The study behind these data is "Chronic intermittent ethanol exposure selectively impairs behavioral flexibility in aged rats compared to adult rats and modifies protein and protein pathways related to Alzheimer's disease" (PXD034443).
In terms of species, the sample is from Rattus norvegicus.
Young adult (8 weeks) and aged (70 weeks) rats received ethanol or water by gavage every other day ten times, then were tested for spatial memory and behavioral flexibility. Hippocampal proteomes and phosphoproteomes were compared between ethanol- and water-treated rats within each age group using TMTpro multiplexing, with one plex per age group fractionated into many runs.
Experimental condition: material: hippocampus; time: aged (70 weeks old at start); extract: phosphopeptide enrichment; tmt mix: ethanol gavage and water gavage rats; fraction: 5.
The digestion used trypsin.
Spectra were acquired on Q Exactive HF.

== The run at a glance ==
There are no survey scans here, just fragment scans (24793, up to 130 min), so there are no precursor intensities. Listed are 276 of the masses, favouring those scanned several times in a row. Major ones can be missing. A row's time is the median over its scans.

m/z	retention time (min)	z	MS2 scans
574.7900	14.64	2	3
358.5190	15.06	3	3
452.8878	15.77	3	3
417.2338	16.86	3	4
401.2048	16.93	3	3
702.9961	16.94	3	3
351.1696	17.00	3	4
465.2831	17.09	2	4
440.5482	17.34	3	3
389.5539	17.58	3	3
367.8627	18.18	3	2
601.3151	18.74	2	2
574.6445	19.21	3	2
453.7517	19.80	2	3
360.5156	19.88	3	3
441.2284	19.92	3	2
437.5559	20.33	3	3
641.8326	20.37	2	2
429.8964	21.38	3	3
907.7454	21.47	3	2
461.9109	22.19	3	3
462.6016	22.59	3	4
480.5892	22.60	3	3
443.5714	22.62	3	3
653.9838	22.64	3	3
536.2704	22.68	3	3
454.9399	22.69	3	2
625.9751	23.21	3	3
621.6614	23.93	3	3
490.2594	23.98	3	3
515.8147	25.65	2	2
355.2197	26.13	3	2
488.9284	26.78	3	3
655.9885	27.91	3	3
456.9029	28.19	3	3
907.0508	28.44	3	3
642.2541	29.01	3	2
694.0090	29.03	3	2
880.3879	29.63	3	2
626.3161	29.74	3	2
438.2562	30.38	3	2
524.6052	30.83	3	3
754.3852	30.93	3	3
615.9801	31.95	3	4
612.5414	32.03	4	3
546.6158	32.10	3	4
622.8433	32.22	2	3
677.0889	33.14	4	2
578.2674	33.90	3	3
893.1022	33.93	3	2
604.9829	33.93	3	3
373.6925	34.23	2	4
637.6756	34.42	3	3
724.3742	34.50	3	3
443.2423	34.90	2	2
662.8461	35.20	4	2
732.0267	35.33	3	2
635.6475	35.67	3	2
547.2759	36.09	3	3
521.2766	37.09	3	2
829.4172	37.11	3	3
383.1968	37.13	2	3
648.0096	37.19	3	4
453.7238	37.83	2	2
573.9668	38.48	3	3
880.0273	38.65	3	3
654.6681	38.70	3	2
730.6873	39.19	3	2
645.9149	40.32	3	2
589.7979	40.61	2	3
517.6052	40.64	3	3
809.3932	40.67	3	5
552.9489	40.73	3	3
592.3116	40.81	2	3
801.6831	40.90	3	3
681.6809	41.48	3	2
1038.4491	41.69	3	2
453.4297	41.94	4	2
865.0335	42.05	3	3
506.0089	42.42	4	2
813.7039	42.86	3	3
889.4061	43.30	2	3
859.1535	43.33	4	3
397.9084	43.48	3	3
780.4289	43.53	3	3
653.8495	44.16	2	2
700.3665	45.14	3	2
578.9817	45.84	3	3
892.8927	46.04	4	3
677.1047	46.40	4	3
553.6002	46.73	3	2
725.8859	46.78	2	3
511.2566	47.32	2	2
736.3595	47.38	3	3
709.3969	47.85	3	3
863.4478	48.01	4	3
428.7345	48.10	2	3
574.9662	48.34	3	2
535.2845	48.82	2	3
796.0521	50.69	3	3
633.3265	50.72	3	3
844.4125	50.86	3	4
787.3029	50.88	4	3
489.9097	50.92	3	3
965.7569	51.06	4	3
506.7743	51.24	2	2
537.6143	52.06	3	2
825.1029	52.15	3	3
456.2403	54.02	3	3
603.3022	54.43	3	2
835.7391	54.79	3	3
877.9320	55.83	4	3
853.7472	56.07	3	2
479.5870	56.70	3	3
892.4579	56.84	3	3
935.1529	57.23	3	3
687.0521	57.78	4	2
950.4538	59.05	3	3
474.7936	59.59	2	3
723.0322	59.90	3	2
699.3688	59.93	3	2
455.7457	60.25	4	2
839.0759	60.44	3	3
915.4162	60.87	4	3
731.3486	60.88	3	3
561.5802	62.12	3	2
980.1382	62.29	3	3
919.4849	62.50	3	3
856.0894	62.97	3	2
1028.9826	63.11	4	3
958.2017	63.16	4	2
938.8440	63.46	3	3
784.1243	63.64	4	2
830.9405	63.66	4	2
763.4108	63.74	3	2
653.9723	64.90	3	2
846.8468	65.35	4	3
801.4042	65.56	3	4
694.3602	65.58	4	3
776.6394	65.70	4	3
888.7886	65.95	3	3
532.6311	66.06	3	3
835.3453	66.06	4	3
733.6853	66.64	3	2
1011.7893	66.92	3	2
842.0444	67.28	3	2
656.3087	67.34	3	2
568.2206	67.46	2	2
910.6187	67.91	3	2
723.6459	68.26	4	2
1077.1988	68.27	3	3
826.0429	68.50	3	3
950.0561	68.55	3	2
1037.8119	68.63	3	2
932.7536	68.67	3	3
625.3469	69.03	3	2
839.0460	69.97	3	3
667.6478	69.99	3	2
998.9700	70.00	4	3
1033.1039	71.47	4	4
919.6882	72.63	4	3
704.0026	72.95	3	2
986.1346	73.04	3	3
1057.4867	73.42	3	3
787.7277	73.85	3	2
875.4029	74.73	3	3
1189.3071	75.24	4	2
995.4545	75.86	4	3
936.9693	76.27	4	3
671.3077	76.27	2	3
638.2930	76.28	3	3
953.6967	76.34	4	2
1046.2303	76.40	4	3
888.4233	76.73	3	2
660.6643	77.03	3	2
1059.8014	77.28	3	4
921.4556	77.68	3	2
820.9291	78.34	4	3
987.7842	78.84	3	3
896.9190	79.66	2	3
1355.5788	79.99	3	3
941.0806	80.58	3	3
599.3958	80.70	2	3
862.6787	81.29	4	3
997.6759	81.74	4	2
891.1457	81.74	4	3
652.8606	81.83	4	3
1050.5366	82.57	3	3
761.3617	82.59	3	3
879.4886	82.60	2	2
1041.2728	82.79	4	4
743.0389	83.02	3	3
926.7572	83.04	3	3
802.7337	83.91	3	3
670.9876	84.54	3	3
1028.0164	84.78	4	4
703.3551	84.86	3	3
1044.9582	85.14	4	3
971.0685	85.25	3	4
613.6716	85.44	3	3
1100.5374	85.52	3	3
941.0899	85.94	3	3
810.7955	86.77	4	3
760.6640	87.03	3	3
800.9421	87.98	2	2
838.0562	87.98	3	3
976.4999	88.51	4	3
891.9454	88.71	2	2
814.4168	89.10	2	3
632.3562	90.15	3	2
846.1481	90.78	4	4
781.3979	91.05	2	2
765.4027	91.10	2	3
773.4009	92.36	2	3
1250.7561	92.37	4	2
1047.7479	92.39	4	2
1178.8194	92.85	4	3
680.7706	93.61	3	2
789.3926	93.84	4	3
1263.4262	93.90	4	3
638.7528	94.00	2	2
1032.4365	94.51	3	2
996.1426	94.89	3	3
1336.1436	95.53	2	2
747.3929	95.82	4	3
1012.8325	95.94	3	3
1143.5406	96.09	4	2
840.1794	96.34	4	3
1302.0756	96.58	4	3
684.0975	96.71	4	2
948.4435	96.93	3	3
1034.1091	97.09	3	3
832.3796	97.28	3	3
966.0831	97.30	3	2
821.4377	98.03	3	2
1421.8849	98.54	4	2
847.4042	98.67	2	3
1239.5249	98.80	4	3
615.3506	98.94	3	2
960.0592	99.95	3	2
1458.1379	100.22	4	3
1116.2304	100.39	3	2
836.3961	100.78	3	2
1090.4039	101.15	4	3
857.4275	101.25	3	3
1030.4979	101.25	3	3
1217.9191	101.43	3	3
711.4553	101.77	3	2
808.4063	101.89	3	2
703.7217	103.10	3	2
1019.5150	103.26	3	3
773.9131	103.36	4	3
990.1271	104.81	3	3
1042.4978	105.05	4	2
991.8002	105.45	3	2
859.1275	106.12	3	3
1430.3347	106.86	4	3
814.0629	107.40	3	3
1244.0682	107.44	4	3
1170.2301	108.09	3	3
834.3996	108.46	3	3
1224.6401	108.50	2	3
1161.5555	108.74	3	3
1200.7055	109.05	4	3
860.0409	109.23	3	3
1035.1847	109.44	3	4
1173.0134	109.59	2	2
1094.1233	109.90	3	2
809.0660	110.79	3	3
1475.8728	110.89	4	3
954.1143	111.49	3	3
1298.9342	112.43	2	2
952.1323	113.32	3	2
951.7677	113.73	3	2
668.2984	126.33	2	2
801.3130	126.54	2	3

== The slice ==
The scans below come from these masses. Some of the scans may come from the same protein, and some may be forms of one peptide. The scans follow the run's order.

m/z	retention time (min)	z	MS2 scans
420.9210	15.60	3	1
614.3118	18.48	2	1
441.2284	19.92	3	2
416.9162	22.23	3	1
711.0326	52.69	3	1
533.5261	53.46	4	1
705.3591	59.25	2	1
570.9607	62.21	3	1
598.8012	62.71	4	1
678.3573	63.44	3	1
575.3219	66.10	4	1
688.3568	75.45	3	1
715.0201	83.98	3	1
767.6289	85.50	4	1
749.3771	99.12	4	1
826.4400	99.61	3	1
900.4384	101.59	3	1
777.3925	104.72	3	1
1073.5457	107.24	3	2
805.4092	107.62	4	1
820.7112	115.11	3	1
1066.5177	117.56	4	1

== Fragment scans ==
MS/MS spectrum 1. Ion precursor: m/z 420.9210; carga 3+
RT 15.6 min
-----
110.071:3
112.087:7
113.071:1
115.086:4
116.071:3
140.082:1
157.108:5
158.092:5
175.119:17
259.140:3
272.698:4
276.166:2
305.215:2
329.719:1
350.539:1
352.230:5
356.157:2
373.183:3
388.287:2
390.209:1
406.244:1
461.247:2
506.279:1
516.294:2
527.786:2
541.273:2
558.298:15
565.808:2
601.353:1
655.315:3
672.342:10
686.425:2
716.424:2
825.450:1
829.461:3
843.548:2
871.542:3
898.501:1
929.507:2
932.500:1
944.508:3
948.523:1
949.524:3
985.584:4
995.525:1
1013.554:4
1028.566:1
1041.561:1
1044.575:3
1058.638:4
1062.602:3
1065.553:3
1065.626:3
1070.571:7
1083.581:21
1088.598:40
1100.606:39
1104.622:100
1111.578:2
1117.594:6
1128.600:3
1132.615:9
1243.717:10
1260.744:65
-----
Best hit: RK(tmtpro)NPANTR
Chance of being right: 0.99
Ion assignments: 175.119 y1 +R, 276.166 y2 +T, 390.209 y3 +N, 461.247 y4 +A, 558.298 y5 +P, 672.342 y6 +N, 352.230 b3(2+) +RK(tmtpro)N, 871.542 b5 +PA, 985.584 b6 +N, 157.108 y1-18, 158.092 y1-17, 259.140 y2-17, 373.183 y3-17, 541.273 y5-17, 655.315 y6-17, 686.425 b3-17, 843.548 a5, 1260.744 precursor, 112.087 immonium R-17, 305.215 tag ion

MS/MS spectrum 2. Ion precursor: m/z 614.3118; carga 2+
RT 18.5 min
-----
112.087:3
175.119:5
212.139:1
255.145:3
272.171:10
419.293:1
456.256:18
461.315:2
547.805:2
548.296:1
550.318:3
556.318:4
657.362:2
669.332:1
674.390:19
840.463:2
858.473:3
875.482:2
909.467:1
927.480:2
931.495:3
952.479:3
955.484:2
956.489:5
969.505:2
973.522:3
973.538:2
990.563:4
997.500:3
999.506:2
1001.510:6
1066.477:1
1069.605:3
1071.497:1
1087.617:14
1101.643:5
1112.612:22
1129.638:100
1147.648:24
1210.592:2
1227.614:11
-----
Best hit: (tmtpro)-RSGS(ph)PSPR
Chance of being right: 0.85
Runners-up: (tmtpro)-RS(ph)GSPSPR, 0.10
Ion assignments under the best match: 175.119 y1 +R, 272.171 y2 +P, 456.256 y4 +PS, 461.315 b1 +(tmtpro)-R, 255.145 y2-17, 669.332 y7-98, 674.390 b4-98, 858.473 b6-98, 1227.614 precursor, 112.087 immonium R-17

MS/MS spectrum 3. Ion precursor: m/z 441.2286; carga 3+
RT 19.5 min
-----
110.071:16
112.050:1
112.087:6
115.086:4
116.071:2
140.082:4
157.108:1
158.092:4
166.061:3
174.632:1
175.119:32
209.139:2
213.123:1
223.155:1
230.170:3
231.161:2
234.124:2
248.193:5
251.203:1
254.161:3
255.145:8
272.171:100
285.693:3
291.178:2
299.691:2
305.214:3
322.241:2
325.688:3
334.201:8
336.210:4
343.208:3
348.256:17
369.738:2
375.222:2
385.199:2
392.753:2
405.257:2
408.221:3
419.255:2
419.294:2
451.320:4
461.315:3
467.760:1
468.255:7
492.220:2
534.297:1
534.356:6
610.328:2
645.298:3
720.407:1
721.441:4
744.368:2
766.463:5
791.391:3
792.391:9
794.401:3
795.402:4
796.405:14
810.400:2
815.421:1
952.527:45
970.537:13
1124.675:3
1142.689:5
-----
Best hit: (tmtpro)-RHS(ph)VADPR
Chance of being right: 0.95
Ion assignments: 175.119 y1 +R, 272.171 y2 +P, 461.315 b1 +(tmtpro)-R, 231.161 b1(2+), 299.691 b2(2+) +H, 157.108 y1-18, 158.092 y1-17, 254.161 y2-18, 255.145 y2-17, 291.178 b2-17(2+), 334.201 b3-98(2+), 766.463 b4-98, 419.255 b5-98(2+), 952.527 b6-98, 110.071 immonium H, 112.087 immonium R-17, 305.214 tag ion

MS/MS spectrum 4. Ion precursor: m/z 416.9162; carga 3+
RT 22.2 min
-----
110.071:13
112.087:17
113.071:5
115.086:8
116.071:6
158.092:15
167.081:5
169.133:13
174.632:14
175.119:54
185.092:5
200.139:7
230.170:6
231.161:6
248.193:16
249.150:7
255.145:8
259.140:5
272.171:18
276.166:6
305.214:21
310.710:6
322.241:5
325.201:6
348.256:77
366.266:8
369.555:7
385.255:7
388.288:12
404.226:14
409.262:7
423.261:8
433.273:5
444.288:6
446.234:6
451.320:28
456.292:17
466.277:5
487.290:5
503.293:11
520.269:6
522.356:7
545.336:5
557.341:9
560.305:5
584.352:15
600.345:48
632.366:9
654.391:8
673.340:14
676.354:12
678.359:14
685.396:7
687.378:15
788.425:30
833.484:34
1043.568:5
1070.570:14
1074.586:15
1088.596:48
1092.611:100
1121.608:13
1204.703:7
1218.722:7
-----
Best hit: (tmtpro)-RTSPVQTR
Chance of being right: 0.99
Ion assignments: 175.119 y1 +R, 276.166 y2 +T, 404.226 y3 +Q, 503.293 y4 +V, 600.345 y5 +P, 687.378 y6 +S, 788.425 y7 +T, 231.161 b1(2+) +(tmtpro)-R, 325.201 b3(2+) +TS, 423.261 b5(2+) +PV, 487.290 b6(2+) +Q, 158.092 y1-17, 259.140 y2-17, 545.336 b2-17, 632.366 b3-17, 112.087 immonium R-17, 305.214 tag ion

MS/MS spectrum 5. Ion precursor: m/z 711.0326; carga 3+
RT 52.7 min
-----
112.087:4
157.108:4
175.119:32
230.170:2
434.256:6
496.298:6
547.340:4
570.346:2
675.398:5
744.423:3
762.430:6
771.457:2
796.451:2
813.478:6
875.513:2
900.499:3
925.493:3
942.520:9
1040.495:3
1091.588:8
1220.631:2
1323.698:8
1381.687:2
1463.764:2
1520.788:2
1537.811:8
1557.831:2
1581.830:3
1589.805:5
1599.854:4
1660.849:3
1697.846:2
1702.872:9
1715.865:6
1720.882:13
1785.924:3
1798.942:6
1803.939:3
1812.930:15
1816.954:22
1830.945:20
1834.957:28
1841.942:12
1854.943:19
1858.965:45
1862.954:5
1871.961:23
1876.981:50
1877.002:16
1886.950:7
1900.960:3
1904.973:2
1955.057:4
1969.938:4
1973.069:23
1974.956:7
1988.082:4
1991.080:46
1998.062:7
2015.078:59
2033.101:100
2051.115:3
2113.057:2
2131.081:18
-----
Best hit: (tmtpro)-EIQSITDESRGS(ph)IRR
Chance of being right: 0.98
Ion assignments: 175.119 y1 +R, 1040.495 y8, 434.256 b1 +(tmtpro)-E, 547.340 b2 +I, 675.398 b3 +Q, 762.430 b4 +S, 875.513 b5 +I, 1091.588 b7 +TD, 1220.631 b8 +E, 1463.764 b10 +SR, 1520.788 b11 +G, 157.108 y1-18, 570.346 y5-98, 813.478 y7-98, 942.520 y8-98, 1599.854 y14-98, 744.423 b4-18, 1589.805 b12-98, 2131.081 precursor, 112.087 immonium R-17

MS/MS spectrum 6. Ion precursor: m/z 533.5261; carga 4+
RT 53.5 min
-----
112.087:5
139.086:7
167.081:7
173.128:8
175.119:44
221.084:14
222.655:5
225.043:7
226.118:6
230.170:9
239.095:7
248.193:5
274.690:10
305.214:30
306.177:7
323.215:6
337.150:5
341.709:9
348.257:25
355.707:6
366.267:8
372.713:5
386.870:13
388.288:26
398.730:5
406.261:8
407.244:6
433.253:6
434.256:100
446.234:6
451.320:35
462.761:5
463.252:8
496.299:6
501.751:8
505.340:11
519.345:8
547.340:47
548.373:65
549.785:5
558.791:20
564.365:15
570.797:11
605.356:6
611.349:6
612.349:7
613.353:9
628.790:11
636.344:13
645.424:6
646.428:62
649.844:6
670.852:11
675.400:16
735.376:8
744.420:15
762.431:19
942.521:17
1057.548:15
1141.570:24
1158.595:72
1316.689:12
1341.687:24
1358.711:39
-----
The same neutral mass as scan 5, at another charge. Shared peaks include scan 5's b1, b2, b3, b4 and y1.
Best hit: (tmtpro)-EIQSITDESRGS(ph)IRR
Chance of being right: 0.50
Runners-up: (tmtpro)-EIQSITDES(ph)RGSIRR, 0.45
Ion assignments under the best match: 175.119 y1 +R, 222.655 y3(2+) +IR, 628.790 y10(2+), 434.256 b1 +(tmtpro)-E, 547.340 b2 +I, 675.400 b3 +Q, 762.431 b4 +S, 407.244 y7-98(2+), 942.521 y8-98, 1057.548 y9-98, 1158.595 y10-98, 636.344 y11-98(2+), 1358.711 y12-98, 744.420 b4-18, 406.261 a1, 519.345 a2, 112.087 immonium R-17, 305.214 tag ion

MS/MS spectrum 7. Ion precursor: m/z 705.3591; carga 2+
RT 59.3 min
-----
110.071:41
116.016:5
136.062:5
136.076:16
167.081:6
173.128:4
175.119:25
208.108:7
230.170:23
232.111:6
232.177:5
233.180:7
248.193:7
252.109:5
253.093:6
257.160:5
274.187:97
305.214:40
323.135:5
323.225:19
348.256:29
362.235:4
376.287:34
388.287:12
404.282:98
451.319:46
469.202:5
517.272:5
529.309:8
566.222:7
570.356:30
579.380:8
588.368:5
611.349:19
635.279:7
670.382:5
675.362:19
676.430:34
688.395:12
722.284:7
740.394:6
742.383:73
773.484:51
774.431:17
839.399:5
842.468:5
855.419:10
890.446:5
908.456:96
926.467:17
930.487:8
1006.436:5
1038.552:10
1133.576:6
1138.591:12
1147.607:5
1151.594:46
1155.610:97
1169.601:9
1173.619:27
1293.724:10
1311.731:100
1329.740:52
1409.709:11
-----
Best hit: (tmtpro)-VPS(ph)PQGADVR
Chance of being right: 0.99
Ion assignments: 175.119 y1 +R, 274.187 y2 +V, 517.272 y5 +GAD, 742.383 y7 +PQ, 1006.436 y9 +PS(ph), 404.282 b1 +(tmtpro)-V, 257.160 y2-17, 908.456 y9-98, 570.356 b3-98, 1038.552 b8-98, 376.287 a1, 1409.709 precursor, 469.202 internal PQGAD, 305.214 tag ion

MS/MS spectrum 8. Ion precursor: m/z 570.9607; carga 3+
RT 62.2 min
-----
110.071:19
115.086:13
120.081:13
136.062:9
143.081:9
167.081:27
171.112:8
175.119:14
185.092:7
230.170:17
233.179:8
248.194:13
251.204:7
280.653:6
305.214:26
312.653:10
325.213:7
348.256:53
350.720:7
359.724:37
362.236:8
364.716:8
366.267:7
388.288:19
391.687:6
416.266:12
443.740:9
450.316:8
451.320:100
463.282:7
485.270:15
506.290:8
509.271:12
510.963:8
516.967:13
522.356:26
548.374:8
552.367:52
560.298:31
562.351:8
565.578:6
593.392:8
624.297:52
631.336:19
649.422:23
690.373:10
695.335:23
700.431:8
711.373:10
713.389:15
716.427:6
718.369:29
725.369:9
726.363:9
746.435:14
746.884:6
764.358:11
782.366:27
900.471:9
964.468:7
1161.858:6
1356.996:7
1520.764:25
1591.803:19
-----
Best hit: (tmtpro)-GM(ox)DASLS(ph)PTK(tmtpro)
Chance of being right: 0.99
Ion assignments: 451.320 y1 +K(tmtpro), 552.367 y2 +T, 649.422 y3 +P, 325.213 y3(2+), 362.236 b1 +(tmtpro)-G, 509.271 b2 +M(ox), 624.297 b3 +D, 695.335 b4 +A, 782.366 b5 +S, 359.724 y4-98(2+), 416.266 y5-98(2+), 560.298 b3-64, 631.336 b4-64, 718.369 b5-64, 764.358 b5-18, 964.468 b7-98, 305.214 tag ion

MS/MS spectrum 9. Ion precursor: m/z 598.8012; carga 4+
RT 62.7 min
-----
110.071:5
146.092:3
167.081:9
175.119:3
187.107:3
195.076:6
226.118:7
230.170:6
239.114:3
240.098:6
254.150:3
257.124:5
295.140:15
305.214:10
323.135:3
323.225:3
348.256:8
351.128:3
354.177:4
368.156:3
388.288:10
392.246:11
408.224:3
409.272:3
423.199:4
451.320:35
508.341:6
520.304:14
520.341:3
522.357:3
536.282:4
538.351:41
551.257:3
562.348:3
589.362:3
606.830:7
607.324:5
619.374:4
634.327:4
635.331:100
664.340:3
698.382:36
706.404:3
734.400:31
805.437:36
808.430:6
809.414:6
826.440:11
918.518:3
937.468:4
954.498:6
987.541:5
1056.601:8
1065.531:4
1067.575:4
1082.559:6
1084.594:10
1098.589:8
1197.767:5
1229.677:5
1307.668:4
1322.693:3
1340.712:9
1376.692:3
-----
Best hit: (tmtpro)-SQDVAIS(ph)PQQQQC(cam)SK(tmtpro)
Chance of being right: 0.99
Ion assignments: 451.320 y1 +K(tmtpro), 538.351 y2 +S, 698.382 y3 +C(cam), 826.440 y4 +Q, 954.498 y5 +Q, 1082.559 y6 +Q, 1307.668 y8 +PQ, 392.246 b1 +(tmtpro)-S, 520.304 b2 +Q, 635.331 b3 +D, 734.400 b4 +V, 805.437 b5 +A, 918.518 b6 +I, 520.341 y2-18, 808.430 y4-18, 809.414 y4-17, 937.468 y5-17, 1065.531 y6-17, 1376.692 y9-98, 987.541 b7-98, 1084.594 b8-98, 1340.712 b10-98, 706.404 a4, 226.118 internal PQ, 257.124 internal QQ, 354.177 internal PQQ, 305.214 tag ion

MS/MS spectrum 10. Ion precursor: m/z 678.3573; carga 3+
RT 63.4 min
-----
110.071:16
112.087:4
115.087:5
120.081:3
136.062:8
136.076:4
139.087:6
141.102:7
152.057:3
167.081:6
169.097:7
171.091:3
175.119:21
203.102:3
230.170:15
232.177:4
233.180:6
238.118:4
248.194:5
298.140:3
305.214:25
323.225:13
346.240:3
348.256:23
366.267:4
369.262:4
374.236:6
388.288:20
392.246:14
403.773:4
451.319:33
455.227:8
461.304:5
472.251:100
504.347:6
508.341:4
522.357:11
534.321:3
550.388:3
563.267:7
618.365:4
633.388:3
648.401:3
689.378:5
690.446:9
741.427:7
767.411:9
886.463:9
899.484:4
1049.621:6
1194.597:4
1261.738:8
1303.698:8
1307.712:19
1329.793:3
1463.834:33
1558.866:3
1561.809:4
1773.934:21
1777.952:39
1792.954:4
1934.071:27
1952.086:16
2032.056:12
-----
Best hit: (tmtpro)-K(tmtpro)S(ph)QDSVLDPAER
Chance of being right: 0.90
Ion assignments: 175.119 y1 +R, 472.251 y4 +PAE, 886.463 y8, 369.262 b1(2+) +(tmtpro)-K(tmtpro), 1561.809 b8, 455.227 y4-17, 403.773 b2-98(2+), 1049.621 b4-98, 618.365 b6-98(2+), 1463.834 b8-98, 298.140 internal PAE, 112.087 immonium R-17, 305.214 tag ion

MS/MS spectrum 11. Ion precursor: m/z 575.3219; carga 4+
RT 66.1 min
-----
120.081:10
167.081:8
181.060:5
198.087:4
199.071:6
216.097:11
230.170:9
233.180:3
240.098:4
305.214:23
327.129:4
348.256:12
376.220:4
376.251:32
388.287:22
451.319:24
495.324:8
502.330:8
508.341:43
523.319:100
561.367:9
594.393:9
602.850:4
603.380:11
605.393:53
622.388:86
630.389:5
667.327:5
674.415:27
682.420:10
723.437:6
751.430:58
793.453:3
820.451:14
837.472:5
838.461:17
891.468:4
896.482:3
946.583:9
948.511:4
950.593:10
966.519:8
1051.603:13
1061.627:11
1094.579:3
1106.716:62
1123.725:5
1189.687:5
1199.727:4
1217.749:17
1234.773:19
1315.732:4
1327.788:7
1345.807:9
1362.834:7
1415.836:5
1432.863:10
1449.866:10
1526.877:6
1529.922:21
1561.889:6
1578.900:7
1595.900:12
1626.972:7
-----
Best hit: (tmtpro)-AFVESQQK(tmtpro)S(ph)PGK(tmtpro)
Chance of being right: 0.99
Ion assignments: 451.319 y1 +K(tmtpro), 508.341 y2 +G, 605.393 y3 +P, 602.850 y5(2+) +K(tmtpro)S(ph), 376.251 b1 +(tmtpro)-A, 523.319 b2 +F, 622.388 b3 +V, 751.430 b4 +E, 838.461 b5 +S, 966.519 b6 +Q, 1094.579 b7 +Q, 1526.877 b8 +K(tmtpro), 674.415 y4-98, 1106.716 y5-98, 1234.773 y6-98, 1315.732 y6-17, 1362.834 y7-98, 1449.866 y8-98, 1578.900 y9-98, 820.451 b5-18, 948.511 b6-18, 1595.900 b9-98, 348.256 a1, 495.324 a2, 594.393 a3, 723.437 a4, 198.087 internal SQ-18, 216.097 internal SQ, 561.367 internal QK(tmtpro), 120.081 immonium F, 305.214 tag ion

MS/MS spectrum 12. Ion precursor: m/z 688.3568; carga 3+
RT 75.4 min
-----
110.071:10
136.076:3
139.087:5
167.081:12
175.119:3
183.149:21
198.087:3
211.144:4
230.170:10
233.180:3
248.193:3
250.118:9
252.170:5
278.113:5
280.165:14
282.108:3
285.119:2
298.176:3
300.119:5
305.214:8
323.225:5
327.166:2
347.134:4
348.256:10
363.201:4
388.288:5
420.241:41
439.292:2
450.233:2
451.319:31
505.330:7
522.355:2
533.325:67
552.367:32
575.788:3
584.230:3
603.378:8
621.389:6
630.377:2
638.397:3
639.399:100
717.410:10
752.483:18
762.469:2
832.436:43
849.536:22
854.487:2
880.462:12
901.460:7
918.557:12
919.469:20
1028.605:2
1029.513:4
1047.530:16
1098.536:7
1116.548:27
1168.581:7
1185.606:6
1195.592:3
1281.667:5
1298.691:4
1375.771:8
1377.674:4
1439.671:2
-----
Best hit: (tmtpro)-DIPSDSQS(ph)PISTK(tmtpro)
Chance of being right: 0.99
Ion assignments: 451.319 y1 +K(tmtpro), 552.367 y2 +T, 639.399 y3 +S, 752.483 y4 +I, 849.536 y5 +P, 420.241 b1 +(tmtpro)-D, 533.325 b2 +I, 630.377 b3 +P, 717.410 b4 +S, 832.436 b5 +D, 919.469 b6 +S, 1047.530 b7 +Q, 621.389 y3-18, 918.557 y6-98, 901.460 b6-18, 1029.513 b7-18, 1116.548 b8-98, 505.330 a2, 183.149 internal IP-28, 211.144 internal IP, 280.165 internal IPS-18, 282.108 internal PSD-18, 298.176 internal IPS, 300.119 internal PSD, 305.214 tag ion

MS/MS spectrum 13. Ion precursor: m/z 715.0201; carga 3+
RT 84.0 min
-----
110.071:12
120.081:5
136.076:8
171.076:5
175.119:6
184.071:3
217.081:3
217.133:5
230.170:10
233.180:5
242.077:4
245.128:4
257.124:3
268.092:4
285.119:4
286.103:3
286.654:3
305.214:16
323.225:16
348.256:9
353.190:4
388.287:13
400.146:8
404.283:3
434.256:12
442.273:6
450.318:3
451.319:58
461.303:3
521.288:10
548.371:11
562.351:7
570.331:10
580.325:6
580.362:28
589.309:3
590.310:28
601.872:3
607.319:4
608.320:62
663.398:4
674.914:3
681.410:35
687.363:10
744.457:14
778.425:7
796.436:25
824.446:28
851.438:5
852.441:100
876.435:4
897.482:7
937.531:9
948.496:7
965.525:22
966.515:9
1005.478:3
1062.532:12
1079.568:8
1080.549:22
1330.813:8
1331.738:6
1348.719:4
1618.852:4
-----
Best hit: (tmtpro)-ESSPFINS(ph)TDTEK(tmtpro)
Chance of being right: 0.98
Ion assignments: 451.319 y1 +K(tmtpro), 580.362 y2 +E, 681.410 y3 +T, 796.436 y4 +D, 897.482 y5 +T, 434.256 b1 +(tmtpro)-E, 521.288 b2 +S, 608.320 b3 +S, 852.441 b5 +PF, 965.525 b6 +I, 1079.568 b7 +N, 562.351 y2-18, 663.398 y3-18, 778.425 y4-18, 1080.549 y7-98, 590.310 b3-18, 687.363 b4-18, 1062.532 b7-17, 580.325 a3, 824.446 a5, 937.531 a6, 217.081 internal TD, 217.133 internal PF-28, 245.128 internal PF, 120.081 immonium F, 305.214 tag ion

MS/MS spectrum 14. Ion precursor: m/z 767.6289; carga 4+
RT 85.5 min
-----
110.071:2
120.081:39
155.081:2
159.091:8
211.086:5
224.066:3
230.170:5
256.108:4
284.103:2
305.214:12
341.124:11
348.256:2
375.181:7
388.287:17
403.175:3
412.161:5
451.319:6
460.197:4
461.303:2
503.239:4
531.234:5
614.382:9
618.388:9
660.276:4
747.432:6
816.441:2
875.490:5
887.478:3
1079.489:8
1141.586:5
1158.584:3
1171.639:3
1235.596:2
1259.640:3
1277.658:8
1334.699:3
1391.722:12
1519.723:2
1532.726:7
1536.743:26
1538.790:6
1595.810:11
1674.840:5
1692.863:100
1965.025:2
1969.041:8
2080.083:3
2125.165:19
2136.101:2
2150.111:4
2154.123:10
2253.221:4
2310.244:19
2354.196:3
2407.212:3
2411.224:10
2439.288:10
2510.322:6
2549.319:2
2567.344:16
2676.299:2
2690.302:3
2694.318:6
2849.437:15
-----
Best hit: no peptide assigned

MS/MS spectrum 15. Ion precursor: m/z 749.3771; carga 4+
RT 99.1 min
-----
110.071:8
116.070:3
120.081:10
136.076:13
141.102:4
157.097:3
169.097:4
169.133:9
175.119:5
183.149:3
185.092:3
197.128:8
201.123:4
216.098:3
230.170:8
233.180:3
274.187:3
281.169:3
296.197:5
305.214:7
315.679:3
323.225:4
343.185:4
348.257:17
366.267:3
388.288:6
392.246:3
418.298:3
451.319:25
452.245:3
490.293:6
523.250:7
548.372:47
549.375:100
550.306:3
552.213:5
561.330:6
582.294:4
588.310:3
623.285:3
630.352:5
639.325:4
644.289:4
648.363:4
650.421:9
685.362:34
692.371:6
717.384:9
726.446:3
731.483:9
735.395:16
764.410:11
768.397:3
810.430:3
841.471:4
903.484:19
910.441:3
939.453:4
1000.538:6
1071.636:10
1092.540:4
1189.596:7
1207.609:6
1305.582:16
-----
Best hit: (tmtpro)-AGGASSPAPVVFTVGSPPSGTT(ph)PPQSTR
Chance of being right: 0.75
Runners-up: (tmtpro)-AGGASSPAPVVFTVGSPPS(ph)GTTPPQSTR, 0.05; (tmtpro)-AGGASSPAPVVFTVGSPPSGT(ph)TPPQSTR, 0.05
Ion assignments under the best match: 175.119 y1 +R, 588.310 y5, 685.362 y6 +P, 343.185 y6(2+), 1305.582 y12, 490.293 b3 +(tmtpro)-AGG, 561.330 b4 +A, 648.363 b5 +S, 735.395 b6 +S, 903.484 b8 +PA, 1000.538 b9 +P, 768.397 y7-98, 1207.609 y12-98, 644.289 y12-18(2+), 630.352 b5-18, 717.384 b6-18, 348.257 a1, 216.098 internal GAS, 296.197 internal PVV, 120.081 immonium F, 305.214 tag ion

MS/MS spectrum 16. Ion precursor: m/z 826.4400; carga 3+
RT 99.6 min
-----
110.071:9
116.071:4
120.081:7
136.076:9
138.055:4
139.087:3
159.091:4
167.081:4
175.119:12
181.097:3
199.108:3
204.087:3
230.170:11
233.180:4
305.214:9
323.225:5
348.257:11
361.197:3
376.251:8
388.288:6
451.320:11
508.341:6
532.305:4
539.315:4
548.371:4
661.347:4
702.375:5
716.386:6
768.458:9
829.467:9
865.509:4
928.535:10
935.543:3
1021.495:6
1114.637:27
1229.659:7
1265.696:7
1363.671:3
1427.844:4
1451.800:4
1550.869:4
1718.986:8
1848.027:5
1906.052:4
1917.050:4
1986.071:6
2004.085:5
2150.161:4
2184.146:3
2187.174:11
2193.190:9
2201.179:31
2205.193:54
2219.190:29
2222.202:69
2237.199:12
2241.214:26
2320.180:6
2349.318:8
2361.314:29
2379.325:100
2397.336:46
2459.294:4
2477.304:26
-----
Best hit: (tmtpro)-ASS(ph)EGK(tmtpro)DSVVLQNIWR
Chance of being right: 0.65
Runners-up: (tmtpro)-AS(ph)SEGK(tmtpro)DSVVLQNIWR, 0.35
Ion assignments under the best match: 175.119 y1 +R, 361.197 y2 +W, 716.386 y5 +QNI, 829.467 y6 +L, 928.535 y7 +V, 1114.637 y9 +SV, 1229.659 y10 +D, 1718.986 y12 +GK(tmtpro), 1848.027 y13 +E, 376.251 b1 +(tmtpro)-A, 1363.671 b7, 1917.050 y14-98, 2004.085 y15-98, 532.305 b3-98, 661.347 b4-98, 1265.696 b7-98, 1451.800 b9-98, 1550.869 b10-98, 1906.052 b13-98, 348.257 a1, 2477.304 precursor, 159.091 immonium W, 305.214 tag ion

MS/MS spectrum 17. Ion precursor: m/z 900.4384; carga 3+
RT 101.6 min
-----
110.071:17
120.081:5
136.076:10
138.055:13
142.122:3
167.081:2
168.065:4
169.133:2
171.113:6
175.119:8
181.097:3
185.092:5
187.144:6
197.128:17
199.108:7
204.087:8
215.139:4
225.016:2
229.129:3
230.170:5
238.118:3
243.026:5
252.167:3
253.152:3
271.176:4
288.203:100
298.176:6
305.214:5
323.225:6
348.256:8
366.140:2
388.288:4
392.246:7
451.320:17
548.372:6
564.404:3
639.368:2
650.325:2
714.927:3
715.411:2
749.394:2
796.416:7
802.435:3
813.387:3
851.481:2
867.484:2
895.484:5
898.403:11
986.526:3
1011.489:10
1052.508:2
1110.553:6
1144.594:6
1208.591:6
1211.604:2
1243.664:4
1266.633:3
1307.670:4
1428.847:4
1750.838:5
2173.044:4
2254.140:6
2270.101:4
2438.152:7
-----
Best hit: not identified

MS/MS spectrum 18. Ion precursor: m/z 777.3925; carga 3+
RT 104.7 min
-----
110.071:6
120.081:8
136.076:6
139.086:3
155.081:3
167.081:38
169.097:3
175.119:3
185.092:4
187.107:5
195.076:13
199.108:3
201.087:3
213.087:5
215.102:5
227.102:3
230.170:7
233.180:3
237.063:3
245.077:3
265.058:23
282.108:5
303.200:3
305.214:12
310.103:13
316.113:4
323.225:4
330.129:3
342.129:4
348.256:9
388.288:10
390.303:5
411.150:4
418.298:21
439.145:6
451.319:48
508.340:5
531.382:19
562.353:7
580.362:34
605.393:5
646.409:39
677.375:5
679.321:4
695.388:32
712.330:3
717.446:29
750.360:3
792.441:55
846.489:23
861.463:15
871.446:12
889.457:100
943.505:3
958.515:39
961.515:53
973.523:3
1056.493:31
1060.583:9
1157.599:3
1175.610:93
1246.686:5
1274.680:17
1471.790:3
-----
Best hit: (tmtpro)-LLDAEDVDVPS(ph)PDEK(tmtpro)
Chance of being right: 0.99
Ion assignments: 451.319 y1 +K(tmtpro), 580.362 y2 +E, 695.388 y3 +D, 792.441 y4 +P, 1056.493 y6 +PS(ph), 418.298 b1 +(tmtpro)-L, 531.382 b2 +L, 646.409 b3 +D, 717.446 b4 +A, 846.489 b5 +E, 961.515 b6 +D, 1060.583 b7 +V, 1175.610 b8 +D, 1274.680 b9 +V, 562.353 y2-18, 677.375 y3-18, 861.463 y5-98, 958.515 y6-98, 943.505 b6-18, 1157.599 b8-18, 390.303 a1, 1246.686 a9, 185.092 internal PD-28, 187.107 internal DV-28, 201.087 internal AE, 213.087 internal PD, 215.102 internal DV, 237.063 internal PS(ph)-28, 245.077 internal ED, 265.058 internal PS(ph), 316.113 internal DAE, 330.129 internal DVD, 342.129 internal PDE, 305.214 tag ion

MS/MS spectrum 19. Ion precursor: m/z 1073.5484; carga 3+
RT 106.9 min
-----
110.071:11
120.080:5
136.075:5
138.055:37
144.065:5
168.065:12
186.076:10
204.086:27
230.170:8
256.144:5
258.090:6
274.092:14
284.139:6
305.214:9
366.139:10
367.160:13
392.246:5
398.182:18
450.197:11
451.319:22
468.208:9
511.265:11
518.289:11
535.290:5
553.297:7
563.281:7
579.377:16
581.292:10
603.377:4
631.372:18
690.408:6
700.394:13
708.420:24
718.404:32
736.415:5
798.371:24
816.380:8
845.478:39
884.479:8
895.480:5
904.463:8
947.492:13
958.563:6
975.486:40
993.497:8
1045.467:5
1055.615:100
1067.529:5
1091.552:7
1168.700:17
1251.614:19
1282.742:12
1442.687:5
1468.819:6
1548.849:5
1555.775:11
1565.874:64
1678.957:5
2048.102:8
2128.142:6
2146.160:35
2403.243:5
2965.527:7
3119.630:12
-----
Best hit: (tmtpro)-SGS(ph)LSPC(cam)PPGDTLPWNLPLHEQK(tmtpro)
Chance of being right: 0.90
Runners-up: (tmtpro)-SGSLS(ph)PC(cam)PPGDTLPWNLPLHEQK(tmtpro), 0.05
Ion assignments under the best match: 451.319 y1 +K(tmtpro), 579.377 y2 +Q, 708.420 y3 +E, 845.478 y4 +H, 958.563 y5 +L, 1055.615 y6 +P, 1168.700 y7 +L, 1282.742 y8 +N, 1468.819 y9 +W, 1565.874 y10 +P, 1678.957 y11 +L, 2146.160 y16, 2403.243 y18 +PC(cam), 392.246 b1 +(tmtpro)-S, 816.380 b5, 690.408 y3-18, 1548.849 y10-17, 2128.142 y16-18, 518.289 b3-98, 631.372 b4-98, 718.404 b5-98, 798.371 b5-18, 975.486 b7-98, 1442.687 b12-98, 1555.775 b13-98, 256.144 internal PW-28, 258.090 internal PC(cam), 284.139 internal PW, 367.160 internal PPGD, 398.182 internal PWN, 468.208 internal PPGDT, 511.265 internal LPWN, 581.292 internal PPGDTL, 110.071 immonium H, 305.214 tag ion

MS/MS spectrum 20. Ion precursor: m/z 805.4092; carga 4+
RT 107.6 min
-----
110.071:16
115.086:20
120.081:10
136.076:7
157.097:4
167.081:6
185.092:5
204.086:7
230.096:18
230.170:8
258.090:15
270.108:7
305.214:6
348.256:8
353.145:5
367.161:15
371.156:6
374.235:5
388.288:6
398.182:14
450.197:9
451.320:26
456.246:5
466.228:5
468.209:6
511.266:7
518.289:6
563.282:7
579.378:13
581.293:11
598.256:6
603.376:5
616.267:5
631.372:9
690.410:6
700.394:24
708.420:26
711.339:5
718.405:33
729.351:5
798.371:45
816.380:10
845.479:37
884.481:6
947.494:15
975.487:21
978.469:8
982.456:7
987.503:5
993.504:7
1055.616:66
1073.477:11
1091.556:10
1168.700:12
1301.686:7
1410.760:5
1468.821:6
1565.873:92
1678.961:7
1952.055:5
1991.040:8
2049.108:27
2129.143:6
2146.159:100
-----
Same neutral mass as scan 19, at another charge. A modification may sit on another residue here, which would move the fragments between the two sites. The peaks in common include scan 19's y3, y4, y6, y7, y9, y10, y11 and y16.
Best hit: (tmtpro)-S(ph)GSLSPC(cam)PPGDTLPWNLPLHEQK(tmtpro)
Chance of being right: 0.98
Ion assignments: 451.320 y1 +K(tmtpro), 579.378 y2 +Q, 708.420 y3 +E, 845.479 y4 +H, 1055.616 y6 +PL, 1168.700 y7 +L, 1468.821 y9 +WN, 1565.873 y10 +P, 1678.961 y11 +L, 1952.055 y14 +GDT, 2049.108 y15 +P, 2146.159 y16 +P, 616.267 b3 +(tmtpro)-S(ph)GS, 729.351 b4 +L, 816.380 b5 +S, 690.410 y3-18, 2129.143 y16-17, 518.289 b3-98, 598.256 b3-18, 631.372 b4-98, 711.339 b4-18, 718.405 b5-98, 798.371 b5-18, 975.487 b7-98, 157.097 internal SP-28, 167.081 internal SP-18, 185.092 internal SP, 230.096 internal PC(cam)-28, 258.090 internal PC(cam), 270.108 internal PGD, 367.161 internal PPGD, 371.156 internal PGDT, 398.182 internal PWN, 468.209 internal PPGDT, 511.266 internal LPWN, 581.293 internal PPGDTL, 110.071 immonium H, 305.214 tag ion

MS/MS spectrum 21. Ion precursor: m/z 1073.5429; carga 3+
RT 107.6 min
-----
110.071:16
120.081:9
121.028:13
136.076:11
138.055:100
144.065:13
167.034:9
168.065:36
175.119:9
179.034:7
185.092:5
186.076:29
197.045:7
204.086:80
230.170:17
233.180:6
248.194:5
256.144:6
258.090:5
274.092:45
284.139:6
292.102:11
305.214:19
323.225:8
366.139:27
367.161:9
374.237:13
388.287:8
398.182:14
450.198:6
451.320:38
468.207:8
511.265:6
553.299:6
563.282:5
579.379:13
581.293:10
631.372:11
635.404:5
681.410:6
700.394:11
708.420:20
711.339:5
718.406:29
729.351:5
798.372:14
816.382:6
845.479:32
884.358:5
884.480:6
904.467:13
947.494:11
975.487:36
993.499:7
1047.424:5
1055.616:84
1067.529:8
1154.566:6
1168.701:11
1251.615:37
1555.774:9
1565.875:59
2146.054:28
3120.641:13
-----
The same neutral mass as scan 20, at another charge and at about the same time. Recurring here: scan 20's b5, y1, y2, y3, y4, y6, y7 and y10.
Best hit: (tmtpro)-S(ph)GSLSPC(cam)PPGDTLPWNLPLHEQK(tmtpro)
Chance of being right: 0.85
Ion assignments: 451.320 y1 +K(tmtpro), 579.379 y2 +Q, 708.420 y3 +E, 845.479 y4 +H, 1055.616 y6 +PL, 1168.701 y7 +L, 1565.875 y10 +PWN, 729.351 b4, 816.382 b5 +S, 631.372 b4-98, 711.339 b4-18, 718.406 b5-98, 798.372 b5-18, 975.487 b7-98, 1555.774 b13-98, 367.161 internal PPGD, 398.182 internal PWN, 468.207 internal PPGDT, 511.265 internal LPWN, 581.293 internal PPGDTL, 110.071 immonium H, 305.214 tag ion

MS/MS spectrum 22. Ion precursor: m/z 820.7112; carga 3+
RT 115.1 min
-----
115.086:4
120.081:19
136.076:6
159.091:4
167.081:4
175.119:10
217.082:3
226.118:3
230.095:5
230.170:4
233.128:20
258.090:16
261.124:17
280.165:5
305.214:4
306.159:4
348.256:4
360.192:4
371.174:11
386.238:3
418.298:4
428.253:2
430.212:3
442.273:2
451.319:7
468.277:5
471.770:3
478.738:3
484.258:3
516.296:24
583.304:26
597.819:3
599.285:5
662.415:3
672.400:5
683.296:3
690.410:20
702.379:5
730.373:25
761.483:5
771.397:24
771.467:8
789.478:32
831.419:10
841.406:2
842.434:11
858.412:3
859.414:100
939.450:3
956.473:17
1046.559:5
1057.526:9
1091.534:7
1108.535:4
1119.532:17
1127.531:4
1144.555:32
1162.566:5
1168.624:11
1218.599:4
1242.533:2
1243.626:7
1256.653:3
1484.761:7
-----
Best hit: (tmtpro)-YDFEPYVSTNAWS(ph)PIMR
Chance of being right: 0.99
Ion assignments: 175.119 y1 +R, 306.159 y2 +M, 516.296 y4 +PI, 683.296 y5 +S(ph), 1242.533 y10, 468.277 b1 +(tmtpro)-Y, 583.304 b2 +D, 730.373 b3 +F, 859.414 b4 +E, 956.473 b5 +P, 1119.532 b6 +Y, 1218.599 b7 +V, 771.397 y6-98, 842.434 y7-98, 478.738 y8-98(2+), 1057.526 y9-98, 1144.555 y10-98, 1243.626 y11-98, 841.406 b4-18, 702.379 a3, 831.419 a4, 1091.534 a6, 233.128 internal PY-28, 261.124 internal PY, 360.192 internal PYV, 120.081 immonium F, 136.076 immonium Y, 159.091 immonium W, 305.214 tag ion

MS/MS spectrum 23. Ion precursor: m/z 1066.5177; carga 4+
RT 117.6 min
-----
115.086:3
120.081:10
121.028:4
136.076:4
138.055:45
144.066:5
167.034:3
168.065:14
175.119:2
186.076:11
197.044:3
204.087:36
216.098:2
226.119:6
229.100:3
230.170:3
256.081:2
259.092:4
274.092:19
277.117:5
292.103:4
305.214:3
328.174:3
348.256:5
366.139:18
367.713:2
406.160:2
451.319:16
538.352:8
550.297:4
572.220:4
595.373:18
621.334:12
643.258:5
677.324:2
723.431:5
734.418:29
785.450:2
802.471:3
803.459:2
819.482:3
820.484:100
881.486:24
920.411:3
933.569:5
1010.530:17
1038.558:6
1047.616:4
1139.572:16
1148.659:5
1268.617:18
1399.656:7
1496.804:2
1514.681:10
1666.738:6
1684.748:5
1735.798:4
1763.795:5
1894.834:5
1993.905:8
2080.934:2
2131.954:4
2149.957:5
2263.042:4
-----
Best hit: (tmtpro)-NMALFEEEMDTS(ph)PMVSSLLSGLANYTNLPQGSK(tmtpro)
Chance of being right: 0.65
Runners-up: (tmtpro)-NMALFEEEMDT(ph)SPMVSSLLSGLANYTNLPQGSK(tmtpro), 0.10; (tmtpro)-NMALFEEEMDTSPMVS(ph)SLLSGLANYTNLPQGSK(tmtpro), 0.10; (tmtpro)-NMALFEEEMDTSPMVSS(ph)LLSGLANYTNLPQGSK(tmtpro), 0.10
Ion assignments under the best match: 451.319 y1 +K(tmtpro), 538.352 y2 +S, 595.373 y3 +G, 723.431 y4 +Q, 820.484 y5 +P, 933.569 y6 +L, 1047.616 y7 +N, 1148.659 y8 +T, 1496.804 y11 +ANY, 550.297 b2 +(tmtpro)-NM, 621.334 b3 +A, 734.418 b4 +L, 881.486 b5 +F, 1010.530 b6 +E, 1139.572 b7 +E, 1268.617 b8 +E, 1399.656 b9 +M, 1514.681 b10 +D, 802.471 y5-18, 803.459 y5-17, 1684.748 b12-98, 216.098 internal TN, 226.119 internal PQ, 229.100 internal PM, 259.092 internal EE, 277.117 internal FE, 406.160 internal FEE, 120.081 immonium F, 136.076 immonium Y, 305.214 tag ion

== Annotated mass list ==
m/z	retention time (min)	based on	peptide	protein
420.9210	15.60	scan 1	RK(tmtpro)NPANTR	Slc12a5
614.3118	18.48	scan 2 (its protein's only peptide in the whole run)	(tmtpro)-RSGS(ph)PSPR (site uncertain)	Mthfr (rests on one peptide)
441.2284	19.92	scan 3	(tmtpro)-RHS(ph)VADPR	Slc12a5
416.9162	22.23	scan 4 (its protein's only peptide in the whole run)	(tmtpro)-RTSPVQTR	Faf1 (rests on one peptide)
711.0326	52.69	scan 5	(tmtpro)-EIQSITDESRGS(ph)IRR	Slc12a5
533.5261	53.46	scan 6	(tmtpro)-EIQSITDESRGS(ph)IRR (site uncertain)	Slc12a5
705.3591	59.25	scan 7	(tmtpro)-VPS(ph)PQGADVR	Ulk1
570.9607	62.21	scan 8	(tmtpro)-GM(ox)DASLS(ph)PTK(tmtpro)	Macf1
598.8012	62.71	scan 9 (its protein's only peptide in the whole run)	(tmtpro)-SQDVAIS(ph)PQQQQC(cam)SK(tmtpro)	Edc3 (rests on one peptide)
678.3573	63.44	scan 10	(tmtpro)-K(tmtpro)S(ph)QDSVLDPAER	Macf1
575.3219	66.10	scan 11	(tmtpro)-AFVESQQK(tmtpro)S(ph)PGK(tmtpro)	Macf1
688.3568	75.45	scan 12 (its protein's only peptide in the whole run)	(tmtpro)-DIPSDSQS(ph)PISTK(tmtpro)	Mybbp1a (rests on one peptide)
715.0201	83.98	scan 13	(tmtpro)-ESSPFINS(ph)TDTEK(tmtpro)	Slc12a5
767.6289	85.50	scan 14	unlabelled	-
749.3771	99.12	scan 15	(tmtpro)-AGGASSPAPVVFTVGSPPSGTT(ph)PPQSTR (site uncertain)	Ulk1
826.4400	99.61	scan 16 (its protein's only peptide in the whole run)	(tmtpro)-ASS(ph)EGK(tmtpro)DSVVLQNIWR (site uncertain)	Luc7l3 (rests on one peptide)
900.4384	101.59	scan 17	unlabelled	-
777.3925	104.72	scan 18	(tmtpro)-LLDAEDVDVPS(ph)PDEK(tmtpro)	Macf1
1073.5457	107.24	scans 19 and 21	(tmtpro)-SGS(ph)LSPC(cam)PPGDTLPWNLPLHEQK(tmtpro) (site uncertain)	Macf1
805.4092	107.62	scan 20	(tmtpro)-S(ph)GSLSPC(cam)PPGDTLPWNLPLHEQK(tmtpro)	Macf1
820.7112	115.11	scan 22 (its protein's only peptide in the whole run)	(tmtpro)-YDFEPYVSTNAWS(ph)PIMR	Arhgap45 (rests on one peptide)
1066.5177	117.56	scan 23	(tmtpro)-NMALFEEEMDTS(ph)PMVSSLLSGLANYTNLPQGSK(tmtpro) (site uncertain)	Slc12a5

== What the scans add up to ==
- Scans 1, 3, 5, 6, 13 and 23: 5 peptides of Solute carrier family 12 member 5 (Slc12a5, Q63633). These scans cover residues 25-32, 47-59, 67-99 and 952-973 of its 1139 residues.
- Scans 7 and 15: 2 peptides of Serine/threonine-protein kinase (Ulk1, D3ZMG0). These scans cover residues 525-534 and 748-775 of its 1057 residues.
- Scans 8, 10, 11, 18, 19, 20 and 21: 5 peptides of Microtubule-actin cross-linking factor 1 (Macf1, D3ZHV2). These scans cover residues 31-53, 56-67, 270-284, 1359-1370 and 2423-2432 of its 5430 residues.